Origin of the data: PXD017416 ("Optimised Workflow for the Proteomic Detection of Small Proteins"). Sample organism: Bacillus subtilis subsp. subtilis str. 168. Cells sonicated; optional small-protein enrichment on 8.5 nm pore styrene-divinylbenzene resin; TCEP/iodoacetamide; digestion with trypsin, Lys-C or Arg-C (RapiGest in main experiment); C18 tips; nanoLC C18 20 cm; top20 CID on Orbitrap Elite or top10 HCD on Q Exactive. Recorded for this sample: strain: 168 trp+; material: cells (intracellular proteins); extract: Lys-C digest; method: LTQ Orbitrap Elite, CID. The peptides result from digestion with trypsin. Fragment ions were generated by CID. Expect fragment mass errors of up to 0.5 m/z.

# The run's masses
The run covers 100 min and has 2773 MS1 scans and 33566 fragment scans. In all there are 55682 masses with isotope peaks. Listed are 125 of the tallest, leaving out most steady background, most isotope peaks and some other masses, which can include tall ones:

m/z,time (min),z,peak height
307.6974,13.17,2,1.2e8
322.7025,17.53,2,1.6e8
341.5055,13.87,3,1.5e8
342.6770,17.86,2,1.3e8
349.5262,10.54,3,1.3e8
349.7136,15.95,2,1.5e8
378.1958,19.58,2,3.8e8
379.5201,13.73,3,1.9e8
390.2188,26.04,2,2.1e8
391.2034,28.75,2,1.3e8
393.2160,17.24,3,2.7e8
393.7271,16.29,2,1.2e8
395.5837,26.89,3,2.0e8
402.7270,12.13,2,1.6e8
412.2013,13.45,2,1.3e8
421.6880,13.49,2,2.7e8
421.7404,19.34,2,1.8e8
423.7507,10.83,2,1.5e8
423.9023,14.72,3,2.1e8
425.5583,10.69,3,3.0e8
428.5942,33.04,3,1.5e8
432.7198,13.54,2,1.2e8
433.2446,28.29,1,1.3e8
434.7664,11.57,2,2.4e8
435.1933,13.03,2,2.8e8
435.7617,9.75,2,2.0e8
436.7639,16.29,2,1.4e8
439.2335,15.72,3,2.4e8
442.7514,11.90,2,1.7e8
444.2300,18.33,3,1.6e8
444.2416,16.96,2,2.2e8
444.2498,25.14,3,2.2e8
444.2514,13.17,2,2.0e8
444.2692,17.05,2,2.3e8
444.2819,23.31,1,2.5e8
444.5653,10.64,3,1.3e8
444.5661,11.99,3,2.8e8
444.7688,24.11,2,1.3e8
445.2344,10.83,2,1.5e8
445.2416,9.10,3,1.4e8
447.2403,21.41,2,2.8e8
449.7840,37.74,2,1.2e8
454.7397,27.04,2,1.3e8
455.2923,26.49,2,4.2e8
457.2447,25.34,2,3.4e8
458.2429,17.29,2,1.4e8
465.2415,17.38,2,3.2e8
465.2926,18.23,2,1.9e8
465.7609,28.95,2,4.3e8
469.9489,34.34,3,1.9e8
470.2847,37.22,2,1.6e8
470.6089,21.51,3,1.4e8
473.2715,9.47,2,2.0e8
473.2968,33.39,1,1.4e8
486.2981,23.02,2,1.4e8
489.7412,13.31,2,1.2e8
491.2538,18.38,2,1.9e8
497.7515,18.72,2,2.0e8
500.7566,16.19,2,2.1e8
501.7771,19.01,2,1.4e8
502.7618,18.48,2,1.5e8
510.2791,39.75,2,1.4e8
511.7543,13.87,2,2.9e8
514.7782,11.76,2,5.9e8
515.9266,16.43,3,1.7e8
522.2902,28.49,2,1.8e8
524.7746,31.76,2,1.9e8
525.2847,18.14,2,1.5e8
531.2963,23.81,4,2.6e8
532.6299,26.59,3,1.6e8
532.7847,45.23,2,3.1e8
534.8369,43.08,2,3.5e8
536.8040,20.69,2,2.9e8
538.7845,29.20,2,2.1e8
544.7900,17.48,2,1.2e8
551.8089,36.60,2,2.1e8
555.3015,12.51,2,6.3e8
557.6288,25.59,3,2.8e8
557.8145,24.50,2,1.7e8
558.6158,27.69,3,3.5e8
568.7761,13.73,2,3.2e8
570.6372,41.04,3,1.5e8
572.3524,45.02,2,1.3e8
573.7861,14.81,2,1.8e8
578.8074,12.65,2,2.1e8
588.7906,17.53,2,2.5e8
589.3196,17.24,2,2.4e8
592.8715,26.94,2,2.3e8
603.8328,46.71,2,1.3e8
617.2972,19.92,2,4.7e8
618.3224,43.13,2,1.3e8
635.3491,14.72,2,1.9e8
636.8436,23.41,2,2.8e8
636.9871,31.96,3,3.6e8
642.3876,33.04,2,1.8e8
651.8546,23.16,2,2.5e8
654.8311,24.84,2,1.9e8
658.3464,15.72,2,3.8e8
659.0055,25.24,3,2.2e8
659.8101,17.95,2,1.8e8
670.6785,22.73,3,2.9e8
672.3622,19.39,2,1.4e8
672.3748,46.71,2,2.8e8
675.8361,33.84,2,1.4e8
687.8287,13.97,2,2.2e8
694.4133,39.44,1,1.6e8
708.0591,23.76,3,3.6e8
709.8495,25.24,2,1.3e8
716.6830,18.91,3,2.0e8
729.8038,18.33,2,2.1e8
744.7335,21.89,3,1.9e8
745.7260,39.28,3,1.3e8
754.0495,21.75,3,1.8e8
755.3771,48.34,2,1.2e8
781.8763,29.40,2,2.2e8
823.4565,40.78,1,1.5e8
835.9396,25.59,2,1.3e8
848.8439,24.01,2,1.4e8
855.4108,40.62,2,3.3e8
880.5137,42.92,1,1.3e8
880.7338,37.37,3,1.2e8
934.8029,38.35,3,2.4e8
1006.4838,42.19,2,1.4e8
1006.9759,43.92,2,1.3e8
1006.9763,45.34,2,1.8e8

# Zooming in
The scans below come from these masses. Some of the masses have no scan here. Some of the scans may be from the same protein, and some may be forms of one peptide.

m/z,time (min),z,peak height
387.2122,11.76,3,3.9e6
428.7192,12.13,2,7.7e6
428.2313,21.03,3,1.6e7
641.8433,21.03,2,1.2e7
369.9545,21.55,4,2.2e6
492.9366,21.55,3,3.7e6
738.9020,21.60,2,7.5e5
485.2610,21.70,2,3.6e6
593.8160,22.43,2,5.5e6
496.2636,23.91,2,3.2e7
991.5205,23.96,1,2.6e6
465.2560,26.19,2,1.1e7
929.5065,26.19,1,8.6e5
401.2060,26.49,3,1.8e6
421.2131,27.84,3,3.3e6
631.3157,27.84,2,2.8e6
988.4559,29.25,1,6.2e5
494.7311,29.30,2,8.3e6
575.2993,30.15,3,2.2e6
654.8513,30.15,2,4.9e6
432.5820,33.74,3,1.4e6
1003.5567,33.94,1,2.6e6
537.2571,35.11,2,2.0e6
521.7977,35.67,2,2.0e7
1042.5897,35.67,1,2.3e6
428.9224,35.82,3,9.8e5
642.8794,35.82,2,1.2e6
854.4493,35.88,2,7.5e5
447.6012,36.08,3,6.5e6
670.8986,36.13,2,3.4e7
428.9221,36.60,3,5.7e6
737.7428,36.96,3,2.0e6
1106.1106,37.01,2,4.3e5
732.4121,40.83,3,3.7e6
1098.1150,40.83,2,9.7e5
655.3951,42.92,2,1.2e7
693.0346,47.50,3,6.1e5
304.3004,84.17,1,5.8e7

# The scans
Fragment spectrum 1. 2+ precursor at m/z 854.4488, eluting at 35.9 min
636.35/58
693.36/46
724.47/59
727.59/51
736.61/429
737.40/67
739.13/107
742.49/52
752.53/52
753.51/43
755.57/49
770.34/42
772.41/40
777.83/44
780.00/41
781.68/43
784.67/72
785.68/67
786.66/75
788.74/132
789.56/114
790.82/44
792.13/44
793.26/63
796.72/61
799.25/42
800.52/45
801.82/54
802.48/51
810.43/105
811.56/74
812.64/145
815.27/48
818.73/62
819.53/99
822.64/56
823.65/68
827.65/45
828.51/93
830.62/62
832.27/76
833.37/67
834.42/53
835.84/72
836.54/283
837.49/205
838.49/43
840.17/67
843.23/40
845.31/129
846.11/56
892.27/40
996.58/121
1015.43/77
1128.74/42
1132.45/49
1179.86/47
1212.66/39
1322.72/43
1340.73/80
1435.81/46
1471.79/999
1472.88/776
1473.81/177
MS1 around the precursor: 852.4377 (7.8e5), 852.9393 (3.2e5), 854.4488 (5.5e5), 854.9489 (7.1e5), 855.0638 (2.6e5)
What each peak is: {"1471.79": "y13", "1472.88": "y13 isotope", "736.61": "y13^2", "845.31": "p-18^2", "996.58": "a9", "1015.43": "y9", "693.36": "b6"}
Top candidate: HVPVFISEDMVGHKL
Assignment confidence: 98%

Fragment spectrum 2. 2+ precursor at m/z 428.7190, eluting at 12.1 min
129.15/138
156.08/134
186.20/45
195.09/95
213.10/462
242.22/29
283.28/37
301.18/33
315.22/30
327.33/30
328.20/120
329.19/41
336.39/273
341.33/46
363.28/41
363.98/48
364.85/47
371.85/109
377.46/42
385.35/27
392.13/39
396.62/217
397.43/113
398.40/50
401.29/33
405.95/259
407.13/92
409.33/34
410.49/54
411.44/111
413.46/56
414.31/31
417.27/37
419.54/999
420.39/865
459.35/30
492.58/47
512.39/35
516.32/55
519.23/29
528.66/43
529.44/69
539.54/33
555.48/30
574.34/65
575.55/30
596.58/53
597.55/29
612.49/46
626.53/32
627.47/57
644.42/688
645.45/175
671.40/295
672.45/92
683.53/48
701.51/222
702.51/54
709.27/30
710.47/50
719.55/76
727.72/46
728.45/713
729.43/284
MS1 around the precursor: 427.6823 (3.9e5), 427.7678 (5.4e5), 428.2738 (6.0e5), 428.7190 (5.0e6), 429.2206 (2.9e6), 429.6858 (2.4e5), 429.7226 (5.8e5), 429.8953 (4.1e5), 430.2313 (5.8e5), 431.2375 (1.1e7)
What each peak is: {"419.54": "p-18^2", "728.45": "y7", "644.42": "b6", "213.10": "y2", "671.40": "y6", "729.43": "y7 isotope", "336.39": "y6^2", "701.51": "b7", "645.45": "b6 isotope", "156.08": "y1", "328.20": "y3", "195.09": "y2-18", "672.45": "y6 isotope", "529.44": "b5", "574.34": "y5", "627.47": "b6-17", "702.51": "b7 isotope", "710.47": "y7-18", "186.20": "b2", "283.28": "b3", "512.39": "b5-17", "409.33": "y4-18"}
Top candidate: KGPFVDGH
Assignment confidence: 99%

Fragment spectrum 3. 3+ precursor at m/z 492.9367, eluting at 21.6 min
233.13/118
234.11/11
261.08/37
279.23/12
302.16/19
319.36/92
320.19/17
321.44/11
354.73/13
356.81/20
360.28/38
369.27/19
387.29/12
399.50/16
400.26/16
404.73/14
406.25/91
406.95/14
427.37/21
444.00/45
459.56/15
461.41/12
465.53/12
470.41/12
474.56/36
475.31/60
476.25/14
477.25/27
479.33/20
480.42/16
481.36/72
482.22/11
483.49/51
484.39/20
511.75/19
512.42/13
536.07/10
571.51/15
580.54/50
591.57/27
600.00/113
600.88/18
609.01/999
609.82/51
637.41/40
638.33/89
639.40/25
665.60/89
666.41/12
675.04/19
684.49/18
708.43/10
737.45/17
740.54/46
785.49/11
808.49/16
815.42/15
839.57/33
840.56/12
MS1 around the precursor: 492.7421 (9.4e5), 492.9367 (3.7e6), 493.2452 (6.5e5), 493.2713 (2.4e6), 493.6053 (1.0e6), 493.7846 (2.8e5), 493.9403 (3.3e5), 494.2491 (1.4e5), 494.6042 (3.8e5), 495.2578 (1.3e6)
What each peak is: {"609.01": "y11^2", "233.13": "a2", "600.00": "y11-18^2", "406.25": "y11^3", "665.60": "y12^2", "638.33": "y5", "475.31": "y4", "580.54": "y10^2", "740.54": "b7", "360.28": "y3", "261.08": "b2", "839.57": "b8", "639.40": "y5 isotope", "476.25": "y4 isotope", "840.56": "b8 isotope"}
Top candidate: FIGHTIAVYDGRK
Assignment confidence: 99%

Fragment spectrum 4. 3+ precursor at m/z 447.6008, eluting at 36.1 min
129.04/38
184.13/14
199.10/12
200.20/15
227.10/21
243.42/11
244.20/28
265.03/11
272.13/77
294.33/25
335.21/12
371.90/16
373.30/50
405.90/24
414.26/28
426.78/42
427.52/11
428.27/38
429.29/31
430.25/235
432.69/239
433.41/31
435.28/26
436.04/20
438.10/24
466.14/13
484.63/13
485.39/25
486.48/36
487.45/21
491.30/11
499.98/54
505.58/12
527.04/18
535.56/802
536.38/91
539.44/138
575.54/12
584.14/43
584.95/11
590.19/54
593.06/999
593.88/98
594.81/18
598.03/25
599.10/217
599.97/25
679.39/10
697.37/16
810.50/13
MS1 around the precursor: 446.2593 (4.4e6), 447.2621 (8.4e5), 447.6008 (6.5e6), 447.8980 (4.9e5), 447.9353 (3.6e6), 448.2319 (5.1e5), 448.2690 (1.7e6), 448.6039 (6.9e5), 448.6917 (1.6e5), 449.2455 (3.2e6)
What each peak is: {"593.06": "y10^2", "535.56": "y9^2", "272.13": "b2", "499.98": "y8^2", "373.30": "y3", "428.27": "b7^2", "486.48": "y4", "435.28": "y7^2", "598.03": "b10^2"}
Top candidate: (+57.02)-VDAERNLLLIK
Assignment confidence: 80%

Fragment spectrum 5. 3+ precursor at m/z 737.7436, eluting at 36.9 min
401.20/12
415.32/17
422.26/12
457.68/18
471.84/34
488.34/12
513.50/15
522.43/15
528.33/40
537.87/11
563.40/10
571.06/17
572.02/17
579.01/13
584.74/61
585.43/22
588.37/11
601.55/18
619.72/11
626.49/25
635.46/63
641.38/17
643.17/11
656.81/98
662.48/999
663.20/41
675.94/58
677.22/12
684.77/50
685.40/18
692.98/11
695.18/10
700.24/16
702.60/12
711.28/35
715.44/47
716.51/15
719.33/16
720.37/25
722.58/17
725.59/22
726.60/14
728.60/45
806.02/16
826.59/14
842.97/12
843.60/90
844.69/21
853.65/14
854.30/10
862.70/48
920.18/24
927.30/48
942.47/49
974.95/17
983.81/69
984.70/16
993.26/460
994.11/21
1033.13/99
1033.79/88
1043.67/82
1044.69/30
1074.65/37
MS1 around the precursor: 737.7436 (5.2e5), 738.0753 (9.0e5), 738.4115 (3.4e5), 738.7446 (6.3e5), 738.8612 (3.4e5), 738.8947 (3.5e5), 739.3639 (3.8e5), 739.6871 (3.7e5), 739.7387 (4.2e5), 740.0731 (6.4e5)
What each peak is: {"662.48": "y18^3", "993.26": "y18^2", "1033.13": "b19^2", "656.81": "y18-18^3 or y18-17^3", "843.60": "y7", "1043.67": "y9", "635.46": "b12^2", "584.74": "b11^2", "675.94": "b13-18^2", "942.47": "y8", "862.70": "b16^2", "715.44": "y6", "528.33": "b10^2", "471.84": "y8^2", "1044.69": "y9 isotope", "844.69": "y7 isotope", "716.51": "y6 isotope"}
Top candidate: LLPGRM(+15.99)GGEQITVQNLEIVK
Assignment confidence: 98%

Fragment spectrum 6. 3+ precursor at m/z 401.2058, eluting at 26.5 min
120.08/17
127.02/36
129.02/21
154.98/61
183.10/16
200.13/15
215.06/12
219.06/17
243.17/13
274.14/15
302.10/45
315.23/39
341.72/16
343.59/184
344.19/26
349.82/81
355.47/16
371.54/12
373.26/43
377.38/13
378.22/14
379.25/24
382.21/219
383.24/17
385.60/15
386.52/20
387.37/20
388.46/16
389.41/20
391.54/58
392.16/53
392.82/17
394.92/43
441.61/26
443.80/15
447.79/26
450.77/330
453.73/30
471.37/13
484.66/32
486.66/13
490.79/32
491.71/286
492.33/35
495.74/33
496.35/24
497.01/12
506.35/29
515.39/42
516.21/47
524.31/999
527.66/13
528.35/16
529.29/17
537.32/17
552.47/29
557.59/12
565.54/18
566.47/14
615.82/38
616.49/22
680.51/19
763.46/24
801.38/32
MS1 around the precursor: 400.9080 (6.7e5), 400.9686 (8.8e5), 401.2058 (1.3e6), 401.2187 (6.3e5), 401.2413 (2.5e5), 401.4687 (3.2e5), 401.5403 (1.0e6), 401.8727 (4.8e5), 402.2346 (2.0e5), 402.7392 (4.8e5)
What each peak is: {"524.31": "y9^2", "450.77": "y8^2", "382.21": "y10^3", "343.59": "y6^2", "349.82": "y9^3", "154.98": "b2", "516.21": "b5", "302.10": "b3", "315.23": "y5^2", "127.02": "a2", "492.33": "y4", "801.38": "y7", "379.25": "y3"}
Top candidate: GPFVDGHLMTK
Assignment confidence: 99%

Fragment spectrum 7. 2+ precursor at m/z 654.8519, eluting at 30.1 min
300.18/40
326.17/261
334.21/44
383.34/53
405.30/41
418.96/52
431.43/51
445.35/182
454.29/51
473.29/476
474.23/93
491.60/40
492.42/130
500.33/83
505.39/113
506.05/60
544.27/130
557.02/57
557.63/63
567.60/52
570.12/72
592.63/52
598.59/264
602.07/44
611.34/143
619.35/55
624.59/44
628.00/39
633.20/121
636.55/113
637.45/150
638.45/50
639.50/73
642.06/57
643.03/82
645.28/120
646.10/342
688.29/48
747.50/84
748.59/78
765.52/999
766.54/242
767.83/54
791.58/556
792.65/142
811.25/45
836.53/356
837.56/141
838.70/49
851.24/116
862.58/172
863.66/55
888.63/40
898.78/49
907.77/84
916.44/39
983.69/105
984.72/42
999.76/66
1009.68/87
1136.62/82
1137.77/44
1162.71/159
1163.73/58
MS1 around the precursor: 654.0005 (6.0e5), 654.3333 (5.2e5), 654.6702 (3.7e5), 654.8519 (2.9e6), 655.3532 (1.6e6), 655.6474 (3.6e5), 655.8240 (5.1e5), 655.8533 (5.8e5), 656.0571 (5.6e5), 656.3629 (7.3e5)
What each peak is: none
Top candidate: no confident match

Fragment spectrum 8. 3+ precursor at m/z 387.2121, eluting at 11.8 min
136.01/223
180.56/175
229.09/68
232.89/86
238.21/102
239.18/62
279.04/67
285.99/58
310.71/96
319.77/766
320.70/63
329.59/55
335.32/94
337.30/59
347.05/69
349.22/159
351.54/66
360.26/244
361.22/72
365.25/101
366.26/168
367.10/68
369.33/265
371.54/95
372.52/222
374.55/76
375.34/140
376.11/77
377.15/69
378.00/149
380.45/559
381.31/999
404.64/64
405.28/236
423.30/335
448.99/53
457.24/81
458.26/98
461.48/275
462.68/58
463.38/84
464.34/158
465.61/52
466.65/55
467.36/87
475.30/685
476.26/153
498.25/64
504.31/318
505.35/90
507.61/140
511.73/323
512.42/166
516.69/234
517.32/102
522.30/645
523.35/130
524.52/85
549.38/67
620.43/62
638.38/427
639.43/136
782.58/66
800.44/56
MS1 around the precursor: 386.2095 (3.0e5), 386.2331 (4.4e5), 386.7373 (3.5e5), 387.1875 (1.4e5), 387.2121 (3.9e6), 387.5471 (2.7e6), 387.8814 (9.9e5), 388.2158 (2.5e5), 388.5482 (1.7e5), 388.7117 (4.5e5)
Against scan 3, the neutral mass is about 317.17 Da lighter. Shared peaks include scan 3's y3, y4 and y5. Moved by the same mass: scan 3's b7 to 423.30 (b4 here), b8 to 522.30 (b5 here).
What each peak is: {"381.31": "p-18^3", "319.77": "y5^2", "475.30": "y4", "522.30": "b5", "638.38": "y5", "423.30": "b4", "511.73": "y9^2", "504.31": "b5-18", "461.48": "y8^2", "369.33": "y6^2", "360.26": "y3", "136.01": "imm(Y)", "476.26": "y4 isotope", "507.61": "b9^2", "639.43": "y5 isotope", "523.35": "b5 isotope", "238.21": "y4^2", "458.26": "y4-17", "310.71": "y5-18^2", "505.35": "b5-18 isotope", "457.24": "y4-18", "361.22": "y3 isotope", "498.25": "b9-18^2", "239.18": "b2", "800.44": "b7"}
Top candidate: HTIAVYDGRK
Assignment confidence: 99%

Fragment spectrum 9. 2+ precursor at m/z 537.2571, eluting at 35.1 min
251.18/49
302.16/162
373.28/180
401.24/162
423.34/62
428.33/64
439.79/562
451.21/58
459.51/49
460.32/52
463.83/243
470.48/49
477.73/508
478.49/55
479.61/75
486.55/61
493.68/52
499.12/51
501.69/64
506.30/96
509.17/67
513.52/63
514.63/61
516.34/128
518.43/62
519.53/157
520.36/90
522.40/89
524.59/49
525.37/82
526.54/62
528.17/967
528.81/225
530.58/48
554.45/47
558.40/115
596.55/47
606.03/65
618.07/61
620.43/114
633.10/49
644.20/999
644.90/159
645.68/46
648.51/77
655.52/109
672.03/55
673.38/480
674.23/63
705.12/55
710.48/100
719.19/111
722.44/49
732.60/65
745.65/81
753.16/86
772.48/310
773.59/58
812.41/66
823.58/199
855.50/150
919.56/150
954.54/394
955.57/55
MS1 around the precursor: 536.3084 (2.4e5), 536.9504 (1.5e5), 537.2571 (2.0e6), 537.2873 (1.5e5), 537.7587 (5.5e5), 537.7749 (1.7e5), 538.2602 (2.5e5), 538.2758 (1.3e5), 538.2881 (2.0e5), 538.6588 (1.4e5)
Compared with scan 6, this peptide measures about 128.10 Da lighter. Shared peaks include scan 6's b3 and b5. Shifted by that mass, divided by the ion's charge: scan 6's y3 to 251.18 (y2 here), y7 to 673.38 (y6 here), y9^2 to 460.32 (y8^2 here).
What each peak is: {"528.17": "p-18^2", "477.73": "b9^2", "673.38": "y6", "954.54": "b9", "772.48": "y7", "823.58": "b8", "373.28": "a4", "302.16": "b3", "401.24": "b4", "919.56": "y8", "516.34": "b5", "558.40": "y5", "710.48": "b7", "674.23": "y6 isotope", "773.59": "y7 isotope", "955.57": "b9 isotope", "460.32": "y8^2", "251.18": "y2"}
Top candidate: GPFVDGHLMT
Assignment confidence: 99%

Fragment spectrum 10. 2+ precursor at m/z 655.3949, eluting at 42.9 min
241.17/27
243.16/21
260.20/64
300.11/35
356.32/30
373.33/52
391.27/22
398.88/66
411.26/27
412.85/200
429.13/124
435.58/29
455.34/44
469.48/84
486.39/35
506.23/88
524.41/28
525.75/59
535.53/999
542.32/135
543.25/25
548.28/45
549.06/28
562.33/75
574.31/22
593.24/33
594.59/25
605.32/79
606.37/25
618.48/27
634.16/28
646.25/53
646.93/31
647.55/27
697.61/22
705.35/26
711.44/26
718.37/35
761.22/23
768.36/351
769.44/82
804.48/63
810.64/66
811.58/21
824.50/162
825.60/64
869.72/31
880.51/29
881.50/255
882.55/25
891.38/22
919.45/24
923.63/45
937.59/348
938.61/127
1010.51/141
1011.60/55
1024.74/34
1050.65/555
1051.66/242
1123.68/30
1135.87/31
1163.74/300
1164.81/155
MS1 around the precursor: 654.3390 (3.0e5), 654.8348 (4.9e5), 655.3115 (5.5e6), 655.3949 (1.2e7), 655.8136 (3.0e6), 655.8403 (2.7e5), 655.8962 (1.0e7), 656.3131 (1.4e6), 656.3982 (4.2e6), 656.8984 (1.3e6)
What each peak is: {"535.53": "y9^2", "1050.65": "b9", "937.59": "b8", "1163.74": "b10", "1051.66": "b9 isotope", "412.85": "b7^2", "824.50": "b7", "1164.81": "b10 isotope", "938.61": "b8 isotope", "469.48": "b8^2 or y4-17", "825.60": "b7 isotope", "260.20": "y2", "373.33": "y3", "486.39": "y4", "869.72": "y7", "241.17": "b2", "711.44": "b6", "919.45": "b8-18", "243.16": "y2-17"}
Top candidate: (+26.02)-VDAERNLLLIK
Assignment confidence: 85%

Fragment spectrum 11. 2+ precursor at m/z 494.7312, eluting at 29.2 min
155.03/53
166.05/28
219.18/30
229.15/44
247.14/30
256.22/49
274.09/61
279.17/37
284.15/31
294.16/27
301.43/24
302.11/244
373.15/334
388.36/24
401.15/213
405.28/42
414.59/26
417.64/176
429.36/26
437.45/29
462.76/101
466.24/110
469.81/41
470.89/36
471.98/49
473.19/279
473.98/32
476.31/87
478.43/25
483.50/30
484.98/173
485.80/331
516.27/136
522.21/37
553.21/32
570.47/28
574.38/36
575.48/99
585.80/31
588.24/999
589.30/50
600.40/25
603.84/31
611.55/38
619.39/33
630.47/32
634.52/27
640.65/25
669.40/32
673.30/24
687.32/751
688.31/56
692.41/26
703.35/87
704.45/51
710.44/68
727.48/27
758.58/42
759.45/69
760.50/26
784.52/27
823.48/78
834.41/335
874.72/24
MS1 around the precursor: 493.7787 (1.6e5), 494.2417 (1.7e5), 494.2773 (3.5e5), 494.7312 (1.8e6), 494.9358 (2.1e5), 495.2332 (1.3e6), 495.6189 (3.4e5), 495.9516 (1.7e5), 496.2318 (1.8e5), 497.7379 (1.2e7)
Against scan 9, the neutral mass is about 85.05 Da lighter. Shared peaks include that scan's b3, b4, b5, b7 and b8. Moved by the same mass: scan 9's y2 to 166.05 (y1 here), y5 to 473.19 (y4 here), y6 to 588.24 (y5 here), y7 to 687.32 (y6 here), y8 to 834.41 (y7 here).
What each peak is: {"588.24": "y5", "687.32": "y6", "834.41": "y7", "485.80": "p-18^2", "473.19": "y4", "302.11": "b3", "401.15": "b4", "417.64": "y7^2", "516.27": "b5", "466.24": "y8^2", "823.48": "b8", "710.44": "b7", "274.09": "a3", "688.31": "y6 isotope", "155.03": "b2", "589.30": "y5 isotope", "279.17": "y2", "669.40": "y6-18", "284.15": "b3-18", "166.05": "y1"}
Top candidate: GPFVDGHLM(+15.99)
Assignment confidence: 99%

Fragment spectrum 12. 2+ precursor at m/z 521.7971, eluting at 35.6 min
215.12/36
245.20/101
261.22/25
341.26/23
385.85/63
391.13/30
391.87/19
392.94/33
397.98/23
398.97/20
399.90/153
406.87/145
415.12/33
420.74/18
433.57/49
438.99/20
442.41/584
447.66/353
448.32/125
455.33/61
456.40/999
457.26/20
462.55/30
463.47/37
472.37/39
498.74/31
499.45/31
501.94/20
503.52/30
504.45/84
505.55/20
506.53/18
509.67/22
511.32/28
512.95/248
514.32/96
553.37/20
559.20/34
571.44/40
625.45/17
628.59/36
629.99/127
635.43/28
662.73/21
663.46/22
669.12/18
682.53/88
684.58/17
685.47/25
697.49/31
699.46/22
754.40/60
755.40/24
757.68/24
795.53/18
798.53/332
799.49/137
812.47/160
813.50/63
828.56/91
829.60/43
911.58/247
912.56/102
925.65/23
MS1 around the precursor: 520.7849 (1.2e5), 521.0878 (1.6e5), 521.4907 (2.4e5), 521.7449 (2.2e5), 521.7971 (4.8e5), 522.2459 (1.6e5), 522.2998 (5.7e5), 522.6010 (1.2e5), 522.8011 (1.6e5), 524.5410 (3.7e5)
What each peak is: {"456.40": "b8^2", "798.53": "b7", "512.95": "p-18^2", "911.58": "b8", "399.90": "b7^2", "799.49": "b7 isotope", "912.56": "b8 isotope", "245.20": "y2", "828.56": "y7", "455.33": "y4-17", "829.60": "y7 isotope", "571.44": "b5", "215.12": "b2", "628.59": "y5", "685.47": "b6", "925.65": "y8-18", "553.37": "b5-18"}
Top candidate: VDAERNLLL
Assignment confidence: 99%

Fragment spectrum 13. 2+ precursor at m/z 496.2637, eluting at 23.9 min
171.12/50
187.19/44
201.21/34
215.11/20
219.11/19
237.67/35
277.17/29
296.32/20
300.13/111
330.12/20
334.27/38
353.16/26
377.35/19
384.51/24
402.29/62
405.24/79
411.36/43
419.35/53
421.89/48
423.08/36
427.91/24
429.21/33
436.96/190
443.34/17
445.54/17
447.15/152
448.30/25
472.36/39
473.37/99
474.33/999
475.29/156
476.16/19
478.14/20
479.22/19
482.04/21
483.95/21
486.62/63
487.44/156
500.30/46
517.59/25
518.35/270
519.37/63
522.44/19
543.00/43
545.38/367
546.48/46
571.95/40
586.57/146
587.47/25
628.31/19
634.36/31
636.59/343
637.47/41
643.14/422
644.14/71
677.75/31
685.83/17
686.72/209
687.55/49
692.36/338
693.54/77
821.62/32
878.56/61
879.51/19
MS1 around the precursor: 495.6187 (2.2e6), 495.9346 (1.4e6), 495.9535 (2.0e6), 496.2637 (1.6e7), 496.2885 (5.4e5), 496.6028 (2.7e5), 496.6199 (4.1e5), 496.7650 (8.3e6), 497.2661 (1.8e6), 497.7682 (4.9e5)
What each peak is: {"474.33": "y4", "545.38": "y5", "692.36": "y6", "518.35": "b5", "436.96": "b8^2", "475.29": "y4 isotope", "487.44": "p-18^2", "447.15": "b4", "300.13": "b3", "693.54": "y6 isotope", "519.37": "b5 isotope", "878.56": "y8", "171.12": "b2", "546.48": "y5 isotope", "500.30": "b5-18", "237.67": "y4^2", "429.21": "b4-18", "448.30": "b4 isotope", "879.51": "y8 isotope"}
Top candidate: LGEFAPTRT
Assignment confidence: 99%

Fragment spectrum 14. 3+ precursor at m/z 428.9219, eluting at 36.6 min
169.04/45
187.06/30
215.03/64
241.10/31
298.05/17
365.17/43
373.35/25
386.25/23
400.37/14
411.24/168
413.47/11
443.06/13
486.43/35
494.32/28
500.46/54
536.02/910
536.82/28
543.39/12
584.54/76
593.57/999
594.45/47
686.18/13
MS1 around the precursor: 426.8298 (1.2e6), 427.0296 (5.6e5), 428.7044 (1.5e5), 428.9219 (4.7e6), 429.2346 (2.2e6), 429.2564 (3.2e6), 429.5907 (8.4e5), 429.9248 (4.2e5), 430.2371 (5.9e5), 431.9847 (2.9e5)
Compared with scan 10, the neutral mass is about 25.03 Da lighter. Shared peaks include that scan's y3, y4 and y9^2.
What each peak is: {"593.57": "y10^2", "536.02": "y9^2", "584.54": "y10-18^2", "215.03": "b2", "500.46": "y8^2", "486.43": "y4", "373.35": "y3"}
Top candidate: VDAERN(+0.98)LLLIK
Assignment confidence: 95%

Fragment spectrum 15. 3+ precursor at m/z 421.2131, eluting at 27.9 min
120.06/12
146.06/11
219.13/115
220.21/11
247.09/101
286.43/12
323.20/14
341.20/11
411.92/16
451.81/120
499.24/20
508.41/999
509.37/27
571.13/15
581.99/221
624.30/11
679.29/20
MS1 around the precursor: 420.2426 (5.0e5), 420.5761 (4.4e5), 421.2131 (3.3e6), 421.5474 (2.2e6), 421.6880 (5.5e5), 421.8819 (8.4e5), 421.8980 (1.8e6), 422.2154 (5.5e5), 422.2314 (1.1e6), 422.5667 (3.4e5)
What each peak is: {"508.41": "y9^2", "581.99": "y10^2", "451.81": "y8^2", "219.13": "a2", "247.09": "b2"}
Top candidate: VFISEDMVGHK
Assignment confidence: 99%

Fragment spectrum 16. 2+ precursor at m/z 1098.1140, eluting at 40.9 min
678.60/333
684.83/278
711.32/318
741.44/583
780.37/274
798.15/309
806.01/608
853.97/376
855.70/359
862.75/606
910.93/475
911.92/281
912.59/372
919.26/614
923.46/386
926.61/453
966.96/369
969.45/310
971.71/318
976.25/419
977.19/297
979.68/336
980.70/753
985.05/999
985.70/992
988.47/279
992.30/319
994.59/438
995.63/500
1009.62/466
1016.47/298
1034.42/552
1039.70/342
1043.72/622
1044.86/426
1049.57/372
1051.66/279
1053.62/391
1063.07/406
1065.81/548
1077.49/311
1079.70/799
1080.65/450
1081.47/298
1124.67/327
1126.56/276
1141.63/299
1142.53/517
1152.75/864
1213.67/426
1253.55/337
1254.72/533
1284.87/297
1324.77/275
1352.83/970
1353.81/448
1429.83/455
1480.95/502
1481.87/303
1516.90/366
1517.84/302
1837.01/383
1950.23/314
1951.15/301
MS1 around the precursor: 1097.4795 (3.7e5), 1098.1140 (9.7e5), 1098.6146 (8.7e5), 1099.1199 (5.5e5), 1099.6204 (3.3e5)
What each peak is: {"985.05": "y18^2", "1352.83": "b13", "1152.75": "b11", "1043.72": "y9", "1480.95": "b14", "1353.81": "b13 isotope", "1044.86": "y9 isotope", "1837.01": "b17", "1039.70": "b10", "1950.23": "b18", "1481.87": "b14 isotope", "1951.15": "b18 isotope", "1284.87": "y11", "1324.77": "a13"}
Top candidate: LLPGRMGGEQITVQNLEIVK
Assignment confidence: 99%

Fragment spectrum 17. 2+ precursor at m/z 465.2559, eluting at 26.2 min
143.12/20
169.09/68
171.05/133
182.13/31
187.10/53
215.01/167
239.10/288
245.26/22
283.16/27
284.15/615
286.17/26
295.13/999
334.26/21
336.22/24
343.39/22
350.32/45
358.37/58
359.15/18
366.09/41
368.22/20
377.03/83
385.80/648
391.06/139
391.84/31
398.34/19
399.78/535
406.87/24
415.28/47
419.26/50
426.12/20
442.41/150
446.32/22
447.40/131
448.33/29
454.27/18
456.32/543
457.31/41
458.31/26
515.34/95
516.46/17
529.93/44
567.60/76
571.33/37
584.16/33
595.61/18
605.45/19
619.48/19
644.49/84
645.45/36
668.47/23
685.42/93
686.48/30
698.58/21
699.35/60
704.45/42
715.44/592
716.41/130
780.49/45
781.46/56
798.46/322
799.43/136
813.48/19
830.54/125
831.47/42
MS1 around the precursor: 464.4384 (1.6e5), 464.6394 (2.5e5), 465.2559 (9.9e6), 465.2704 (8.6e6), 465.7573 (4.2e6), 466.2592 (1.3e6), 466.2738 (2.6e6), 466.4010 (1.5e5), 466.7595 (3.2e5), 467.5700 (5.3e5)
Compared with scan 12, this peptide measures about 113.08 Da lighter. Recurring here: scan 12's b2, b5, b6, b7, b7^2 and y2. Moved by the same mass: that scan's y5 to 515.34 (y4 here), y7 to 715.44 (y6 here).
What each peak is: {"715.44": "y6", "456.32": "p-18^2", "399.78": "b7^2", "798.46": "b7", "215.01": "b2", "799.43": "b7 isotope", "716.41": "y6 isotope", "830.54": "y7", "515.34": "y4", "685.42": "b6", "644.49": "y5", "358.37": "y6^2", "781.46": "b7-17", "187.10": "a2", "415.28": "b4", "780.49": "b7-18", "831.47": "y7 isotope", "571.33": "b5", "645.45": "y5 isotope", "686.48": "b6 isotope", "286.17": "b3", "245.26": "y2", "516.46": "y4 isotope"}
Top candidate: VDAERNLL
Assignment confidence: 99%

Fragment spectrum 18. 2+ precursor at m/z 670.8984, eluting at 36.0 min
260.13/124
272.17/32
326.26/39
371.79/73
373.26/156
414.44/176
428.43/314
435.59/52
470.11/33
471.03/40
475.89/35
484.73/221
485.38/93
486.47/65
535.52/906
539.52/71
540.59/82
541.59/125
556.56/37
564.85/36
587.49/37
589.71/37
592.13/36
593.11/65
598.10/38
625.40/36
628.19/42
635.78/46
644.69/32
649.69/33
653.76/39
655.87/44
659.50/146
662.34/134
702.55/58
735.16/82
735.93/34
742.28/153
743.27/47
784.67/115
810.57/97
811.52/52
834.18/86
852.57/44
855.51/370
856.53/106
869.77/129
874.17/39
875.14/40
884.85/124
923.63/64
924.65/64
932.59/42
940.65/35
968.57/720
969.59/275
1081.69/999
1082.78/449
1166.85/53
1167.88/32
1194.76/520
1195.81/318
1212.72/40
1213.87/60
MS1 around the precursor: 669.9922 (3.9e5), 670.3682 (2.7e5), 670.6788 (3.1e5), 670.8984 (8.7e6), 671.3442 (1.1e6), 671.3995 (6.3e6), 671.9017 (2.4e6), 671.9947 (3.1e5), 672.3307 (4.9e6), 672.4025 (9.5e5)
Compared with scan 10, this peptide measures about 31.01 Da heavier. Recurring here: scan 10's y2, y3, y7 and y9^2. Moved by the same mass, divided by the ion's charge: that scan's b2 to 272.17, b6 to 742.28, b7 to 855.51, b7^2 to 428.43, b8 to 968.57.
What each peak is: {"1081.69": "b9", "535.52": "y9^2", "968.57": "b8", "1194.76": "b10", "1082.78": "b9 isotope", "855.51": "b7", "1195.81": "b10 isotope", "428.43": "b7^2", "969.59": "b8 isotope", "484.73": "b8^2", "373.26": "y3", "742.28": "b6", "869.77": "y7", "541.59": "b9^2", "260.13": "y2", "856.53": "b7 isotope", "593.11": "y10^2", "435.59": "y7^2", "743.27": "b6 isotope", "852.57": "y7-17", "628.19": "b5", "940.65": "a8", "272.17": "b2"}
Top candidate: (+57.02)-VDAERNLLLIK
Assignment confidence: 85%

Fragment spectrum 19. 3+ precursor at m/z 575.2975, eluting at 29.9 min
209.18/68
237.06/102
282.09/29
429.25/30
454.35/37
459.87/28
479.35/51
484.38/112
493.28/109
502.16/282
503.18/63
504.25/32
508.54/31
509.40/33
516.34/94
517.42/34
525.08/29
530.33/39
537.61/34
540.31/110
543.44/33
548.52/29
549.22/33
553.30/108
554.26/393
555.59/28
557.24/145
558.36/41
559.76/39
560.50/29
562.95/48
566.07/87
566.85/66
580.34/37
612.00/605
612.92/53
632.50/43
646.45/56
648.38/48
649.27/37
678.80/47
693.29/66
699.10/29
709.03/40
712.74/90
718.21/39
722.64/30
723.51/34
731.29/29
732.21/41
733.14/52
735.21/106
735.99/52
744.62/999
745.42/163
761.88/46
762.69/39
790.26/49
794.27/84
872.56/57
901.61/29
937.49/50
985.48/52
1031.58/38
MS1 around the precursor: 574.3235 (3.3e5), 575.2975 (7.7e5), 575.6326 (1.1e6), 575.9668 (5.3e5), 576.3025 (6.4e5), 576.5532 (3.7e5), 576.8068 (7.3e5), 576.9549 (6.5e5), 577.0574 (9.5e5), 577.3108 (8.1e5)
What each peak is: {"744.62": "y13^2", "553.30": "y5", "237.06": "b2", "516.34": "y9^2", "794.27": "y14^2", "209.18": "a2", "693.29": "b6", "646.45": "y11^2", "580.34": "b5", "454.35": "y4"}
Top candidate: HVPVFISEDM(+15.99)VGHKL
Assignment confidence: 98%

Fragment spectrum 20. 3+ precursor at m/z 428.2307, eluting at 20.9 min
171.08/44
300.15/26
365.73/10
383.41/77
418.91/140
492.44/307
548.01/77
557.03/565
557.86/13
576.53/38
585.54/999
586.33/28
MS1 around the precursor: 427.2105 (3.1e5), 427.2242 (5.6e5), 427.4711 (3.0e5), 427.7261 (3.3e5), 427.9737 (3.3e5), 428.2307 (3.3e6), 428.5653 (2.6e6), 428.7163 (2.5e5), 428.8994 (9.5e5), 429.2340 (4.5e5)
Compared with scan 13, this peptide measures about 291.16 Da heavier. Shared peaks include scan 13's b2 and b3. Shifted by that mass, divided by the ion's charge: that scan's y4^2 to 383.41 (y6^2 here).
What each peak is: {"585.54": "y10^2", "557.03": "y9^2", "492.44": "y8^2", "418.91": "y7^2", "383.41": "y6^2", "548.01": "y9-18^2", "171.08": "b2", "576.53": "y10-18^2", "300.15": "b3"}
Top candidate: LGEFAPTRTYK
Assignment confidence: 99%

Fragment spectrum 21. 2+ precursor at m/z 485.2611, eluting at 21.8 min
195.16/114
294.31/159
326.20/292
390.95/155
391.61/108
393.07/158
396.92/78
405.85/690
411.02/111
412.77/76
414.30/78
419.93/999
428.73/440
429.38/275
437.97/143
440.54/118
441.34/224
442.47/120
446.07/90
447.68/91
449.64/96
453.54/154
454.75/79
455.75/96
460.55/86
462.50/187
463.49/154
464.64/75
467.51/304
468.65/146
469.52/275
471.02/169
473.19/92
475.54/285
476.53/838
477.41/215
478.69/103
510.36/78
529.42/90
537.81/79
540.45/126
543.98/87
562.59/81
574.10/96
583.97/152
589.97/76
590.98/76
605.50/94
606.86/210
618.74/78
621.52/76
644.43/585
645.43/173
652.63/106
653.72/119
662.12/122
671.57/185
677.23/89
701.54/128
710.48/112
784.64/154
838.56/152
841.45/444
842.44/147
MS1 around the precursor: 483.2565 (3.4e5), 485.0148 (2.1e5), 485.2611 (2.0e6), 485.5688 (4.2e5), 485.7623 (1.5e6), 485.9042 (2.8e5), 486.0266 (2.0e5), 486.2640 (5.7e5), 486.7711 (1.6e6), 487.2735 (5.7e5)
Relative to scan 2, the neutral mass is about 113.08 Da heavier. Recurring here: that scan's b5, b6 and b7. Shifted by that mass: that scan's y2 to 326.20 (y3 here), y3 to 441.34 (y4 here), y6 to 784.64 (y7 here), y7 to 841.45 (y8 here).
What each peak is: {"419.93": "b8^2", "476.53": "p-18^2", "644.43": "b6", "841.45": "y8", "326.20": "y3", "441.34": "y4", "645.43": "b6 isotope", "784.64": "y7", "838.56": "b8", "842.44": "y8 isotope", "701.54": "b7", "540.45": "y5", "529.42": "b5"}
Top candidate: KGPFVDGHL
Assignment confidence: 99%

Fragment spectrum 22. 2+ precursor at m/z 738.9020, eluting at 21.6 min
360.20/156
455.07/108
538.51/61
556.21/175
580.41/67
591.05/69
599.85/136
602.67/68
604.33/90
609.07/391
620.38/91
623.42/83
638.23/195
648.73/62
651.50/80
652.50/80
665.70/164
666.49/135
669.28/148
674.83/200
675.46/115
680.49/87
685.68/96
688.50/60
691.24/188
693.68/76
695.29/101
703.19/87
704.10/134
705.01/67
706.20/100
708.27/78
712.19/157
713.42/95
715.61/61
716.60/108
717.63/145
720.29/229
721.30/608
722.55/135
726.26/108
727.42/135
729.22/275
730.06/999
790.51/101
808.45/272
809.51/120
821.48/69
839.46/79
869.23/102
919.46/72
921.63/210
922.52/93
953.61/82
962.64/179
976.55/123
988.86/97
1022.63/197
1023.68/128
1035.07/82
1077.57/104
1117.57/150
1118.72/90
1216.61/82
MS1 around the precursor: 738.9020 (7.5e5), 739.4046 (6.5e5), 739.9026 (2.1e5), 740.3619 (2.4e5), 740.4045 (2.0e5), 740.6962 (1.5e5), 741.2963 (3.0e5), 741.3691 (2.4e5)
Same neutral mass as scan 3, at another charge and at about the same time. The peaks in common include that scan's b8, y3, y5, y10^2 and y11^2.
What each peak is: {"730.06": "p-18^2", "609.07": "y11^2", "808.45": "y7", "921.63": "y8", "1022.63": "y9", "638.23": "y5", "556.21": "b5", "360.20": "y3", "1117.57": "b10", "669.28": "b6", "1023.68": "y9 isotope", "809.51": "y7 isotope", "455.07": "b4", "922.52": "y8 isotope", "620.38": "y5-18", "1118.72": "b10 isotope", "1216.61": "y11", "651.50": "b6-18", "839.46": "b8", "821.48": "b8-18", "580.41": "y10^2", "538.51": "b5-18"}
Top candidate: FIGHTIAVYDGRK
Assignment confidence: 99%

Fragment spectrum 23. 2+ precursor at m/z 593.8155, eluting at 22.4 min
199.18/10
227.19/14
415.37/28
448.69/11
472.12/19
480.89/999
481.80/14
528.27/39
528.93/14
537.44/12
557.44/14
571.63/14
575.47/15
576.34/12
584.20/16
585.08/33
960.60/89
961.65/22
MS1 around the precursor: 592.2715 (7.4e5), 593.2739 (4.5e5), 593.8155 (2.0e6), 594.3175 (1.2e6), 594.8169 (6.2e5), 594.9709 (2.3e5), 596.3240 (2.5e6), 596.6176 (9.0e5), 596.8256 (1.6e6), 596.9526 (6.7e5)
What each peak is: {"480.89": "y9^2", "960.60": "y9", "585.08": "p-18^2", "961.65": "y9 isotope", "537.44": "b5"}
Top candidate: LLPGRM(+15.99)GGEQI
Assignment confidence: 75%

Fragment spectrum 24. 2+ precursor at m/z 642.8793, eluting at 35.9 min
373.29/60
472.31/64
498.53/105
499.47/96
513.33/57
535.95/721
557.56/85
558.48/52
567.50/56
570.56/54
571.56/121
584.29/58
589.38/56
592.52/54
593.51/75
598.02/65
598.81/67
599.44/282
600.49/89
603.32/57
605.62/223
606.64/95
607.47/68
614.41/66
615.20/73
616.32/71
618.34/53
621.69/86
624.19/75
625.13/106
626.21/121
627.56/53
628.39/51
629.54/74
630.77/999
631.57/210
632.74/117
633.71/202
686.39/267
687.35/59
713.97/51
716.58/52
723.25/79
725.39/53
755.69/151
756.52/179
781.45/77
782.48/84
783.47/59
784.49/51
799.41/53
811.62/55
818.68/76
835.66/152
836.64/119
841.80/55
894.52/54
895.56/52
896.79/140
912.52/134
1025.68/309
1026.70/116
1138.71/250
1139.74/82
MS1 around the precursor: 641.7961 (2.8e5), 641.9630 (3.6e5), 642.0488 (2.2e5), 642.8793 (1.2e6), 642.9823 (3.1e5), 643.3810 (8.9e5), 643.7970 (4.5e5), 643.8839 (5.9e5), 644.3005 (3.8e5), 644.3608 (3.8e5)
The same neutral mass as scan 14, at another charge. Recurring here: scan 14's y3, y9^2 and y10^2.
What each peak is: {"535.95": "y9^2", "1025.68": "b9", "599.44": "y5", "686.39": "b6", "1138.71": "b10", "912.52": "b8", "1026.70": "b9 isotope", "600.49": "y5 isotope", "782.48": "b7-17", "1139.74": "b10 isotope", "781.45": "b7-18", "593.51": "y10^2", "373.29": "y3", "687.35": "b6 isotope", "894.52": "b8-18", "799.41": "b7"}
Top candidate: VDAERN(+0.98)LLLIK
Assignment confidence: 98%

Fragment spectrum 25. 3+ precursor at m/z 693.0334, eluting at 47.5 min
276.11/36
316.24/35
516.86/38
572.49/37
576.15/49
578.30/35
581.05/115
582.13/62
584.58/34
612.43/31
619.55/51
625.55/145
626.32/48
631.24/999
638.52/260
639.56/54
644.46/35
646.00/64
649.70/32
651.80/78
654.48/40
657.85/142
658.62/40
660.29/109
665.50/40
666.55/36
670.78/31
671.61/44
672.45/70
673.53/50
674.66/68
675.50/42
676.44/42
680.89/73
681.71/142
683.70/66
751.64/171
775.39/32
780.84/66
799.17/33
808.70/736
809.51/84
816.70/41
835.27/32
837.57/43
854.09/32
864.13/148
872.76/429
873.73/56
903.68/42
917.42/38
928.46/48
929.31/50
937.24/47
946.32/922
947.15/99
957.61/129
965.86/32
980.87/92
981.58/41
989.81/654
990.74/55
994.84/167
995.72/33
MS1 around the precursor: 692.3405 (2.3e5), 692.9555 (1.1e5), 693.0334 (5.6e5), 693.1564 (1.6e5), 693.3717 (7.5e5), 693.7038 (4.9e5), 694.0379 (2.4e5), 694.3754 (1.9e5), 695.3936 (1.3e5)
What each peak is: {"631.24": "b11^2 or y16^3", "946.32": "y16^2", "808.70": "y14^2", "989.81": "y17^2", "872.76": "y15^2", "638.52": "y11^2", "751.64": "y13^2", "581.05": "y10^2", "660.29": "y17^3", "980.87": "y17-18^2 or y17-17^2", "917.42": "b8", "516.86": "y9^2"}
Top candidate: VSFQNLLDQESSRLEAIK
Assignment confidence: 99%

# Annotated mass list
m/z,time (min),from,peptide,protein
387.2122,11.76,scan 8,HTIAVYDGRK,rpsS
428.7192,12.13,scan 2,KGPFVDGH,rpsS
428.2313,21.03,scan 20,LGEFAPTRTYK,rpsS
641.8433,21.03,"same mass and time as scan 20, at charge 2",LGEFAPTRTYK,rpsS
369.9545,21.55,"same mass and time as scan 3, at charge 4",FIGHTIAVYDGRK,rpsS
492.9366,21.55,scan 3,FIGHTIAVYDGRK,rpsS
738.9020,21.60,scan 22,FIGHTIAVYDGRK,rpsS
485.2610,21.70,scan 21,KGPFVDGHL,rpsS
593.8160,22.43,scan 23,LLPGRM(+15.99)GGEQI (uncertain),"rplC, if the peptide is right"
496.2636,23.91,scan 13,LGEFAPTRT,rpsS
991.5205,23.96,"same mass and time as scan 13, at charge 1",LGEFAPTRT,rpsS
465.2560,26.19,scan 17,VDAERNLL,rplC
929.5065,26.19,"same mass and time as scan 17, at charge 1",VDAERNLL,rplC
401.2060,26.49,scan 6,GPFVDGHLMTK,rpsS
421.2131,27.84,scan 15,VFISEDMVGHK,rpsS
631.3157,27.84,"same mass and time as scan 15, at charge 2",VFISEDMVGHK,rpsS
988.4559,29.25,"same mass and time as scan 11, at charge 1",GPFVDGHLM(+15.99),rpsS
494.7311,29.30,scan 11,GPFVDGHLM(+15.99),rpsS
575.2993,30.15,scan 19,HVPVFISEDM(+15.99)VGHKL,rpsS
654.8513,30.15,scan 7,unlabelled,-
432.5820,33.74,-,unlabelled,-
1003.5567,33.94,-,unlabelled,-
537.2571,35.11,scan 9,GPFVDGHLMT,rpsS
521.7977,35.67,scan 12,VDAERNLLL,rplC
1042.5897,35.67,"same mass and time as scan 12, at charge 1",VDAERNLLL,rplC
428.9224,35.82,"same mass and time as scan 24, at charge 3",VDAERN(+0.98)LLLIK,rplC
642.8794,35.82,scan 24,VDAERN(+0.98)LLLIK,rplC
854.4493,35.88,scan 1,HVPVFISEDMVGHKL,rpsS
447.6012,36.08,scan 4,(+57.02)-VDAERNLLLIK (uncertain),"rplC, if the peptide is right"
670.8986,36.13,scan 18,(+57.02)-VDAERNLLLIK,rplC
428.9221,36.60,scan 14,VDAERN(+0.98)LLLIK,rplC
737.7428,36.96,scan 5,LLPGRM(+15.99)GGEQITVQNLEIVK,rplC
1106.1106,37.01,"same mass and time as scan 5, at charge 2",LLPGRM(+15.99)GGEQITVQNLEIVK,rplC
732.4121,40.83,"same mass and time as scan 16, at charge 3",LLPGRMGGEQITVQNLEIVK,rplC
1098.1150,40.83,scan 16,LLPGRMGGEQITVQNLEIVK,rplC
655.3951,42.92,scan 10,(+26.02)-VDAERNLLLIK,rplC
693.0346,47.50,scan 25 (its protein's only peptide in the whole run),VSFQNLLDQESSRLEAIK,flgB (rests on one peptide)
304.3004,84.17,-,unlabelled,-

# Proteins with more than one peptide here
- Scans 1, 2, 3, 6, 8, 9, 11, 13, 15, 19, 20, 21 and 22: 11 peptides of Small ribosomal subunit protein uS19 (rpsS, P21476). These scans cover residues 7-18 and 44-81 of its 92 residues.
- Scans 5, 10, 12, 14, 16, 17, 18 and 24: 4 peptides of Large ribosomal subunit protein uL3 (rplC, P42920). These scans cover residues 159-189 of its 209 residues. Scans 4 and 23 may belong here too.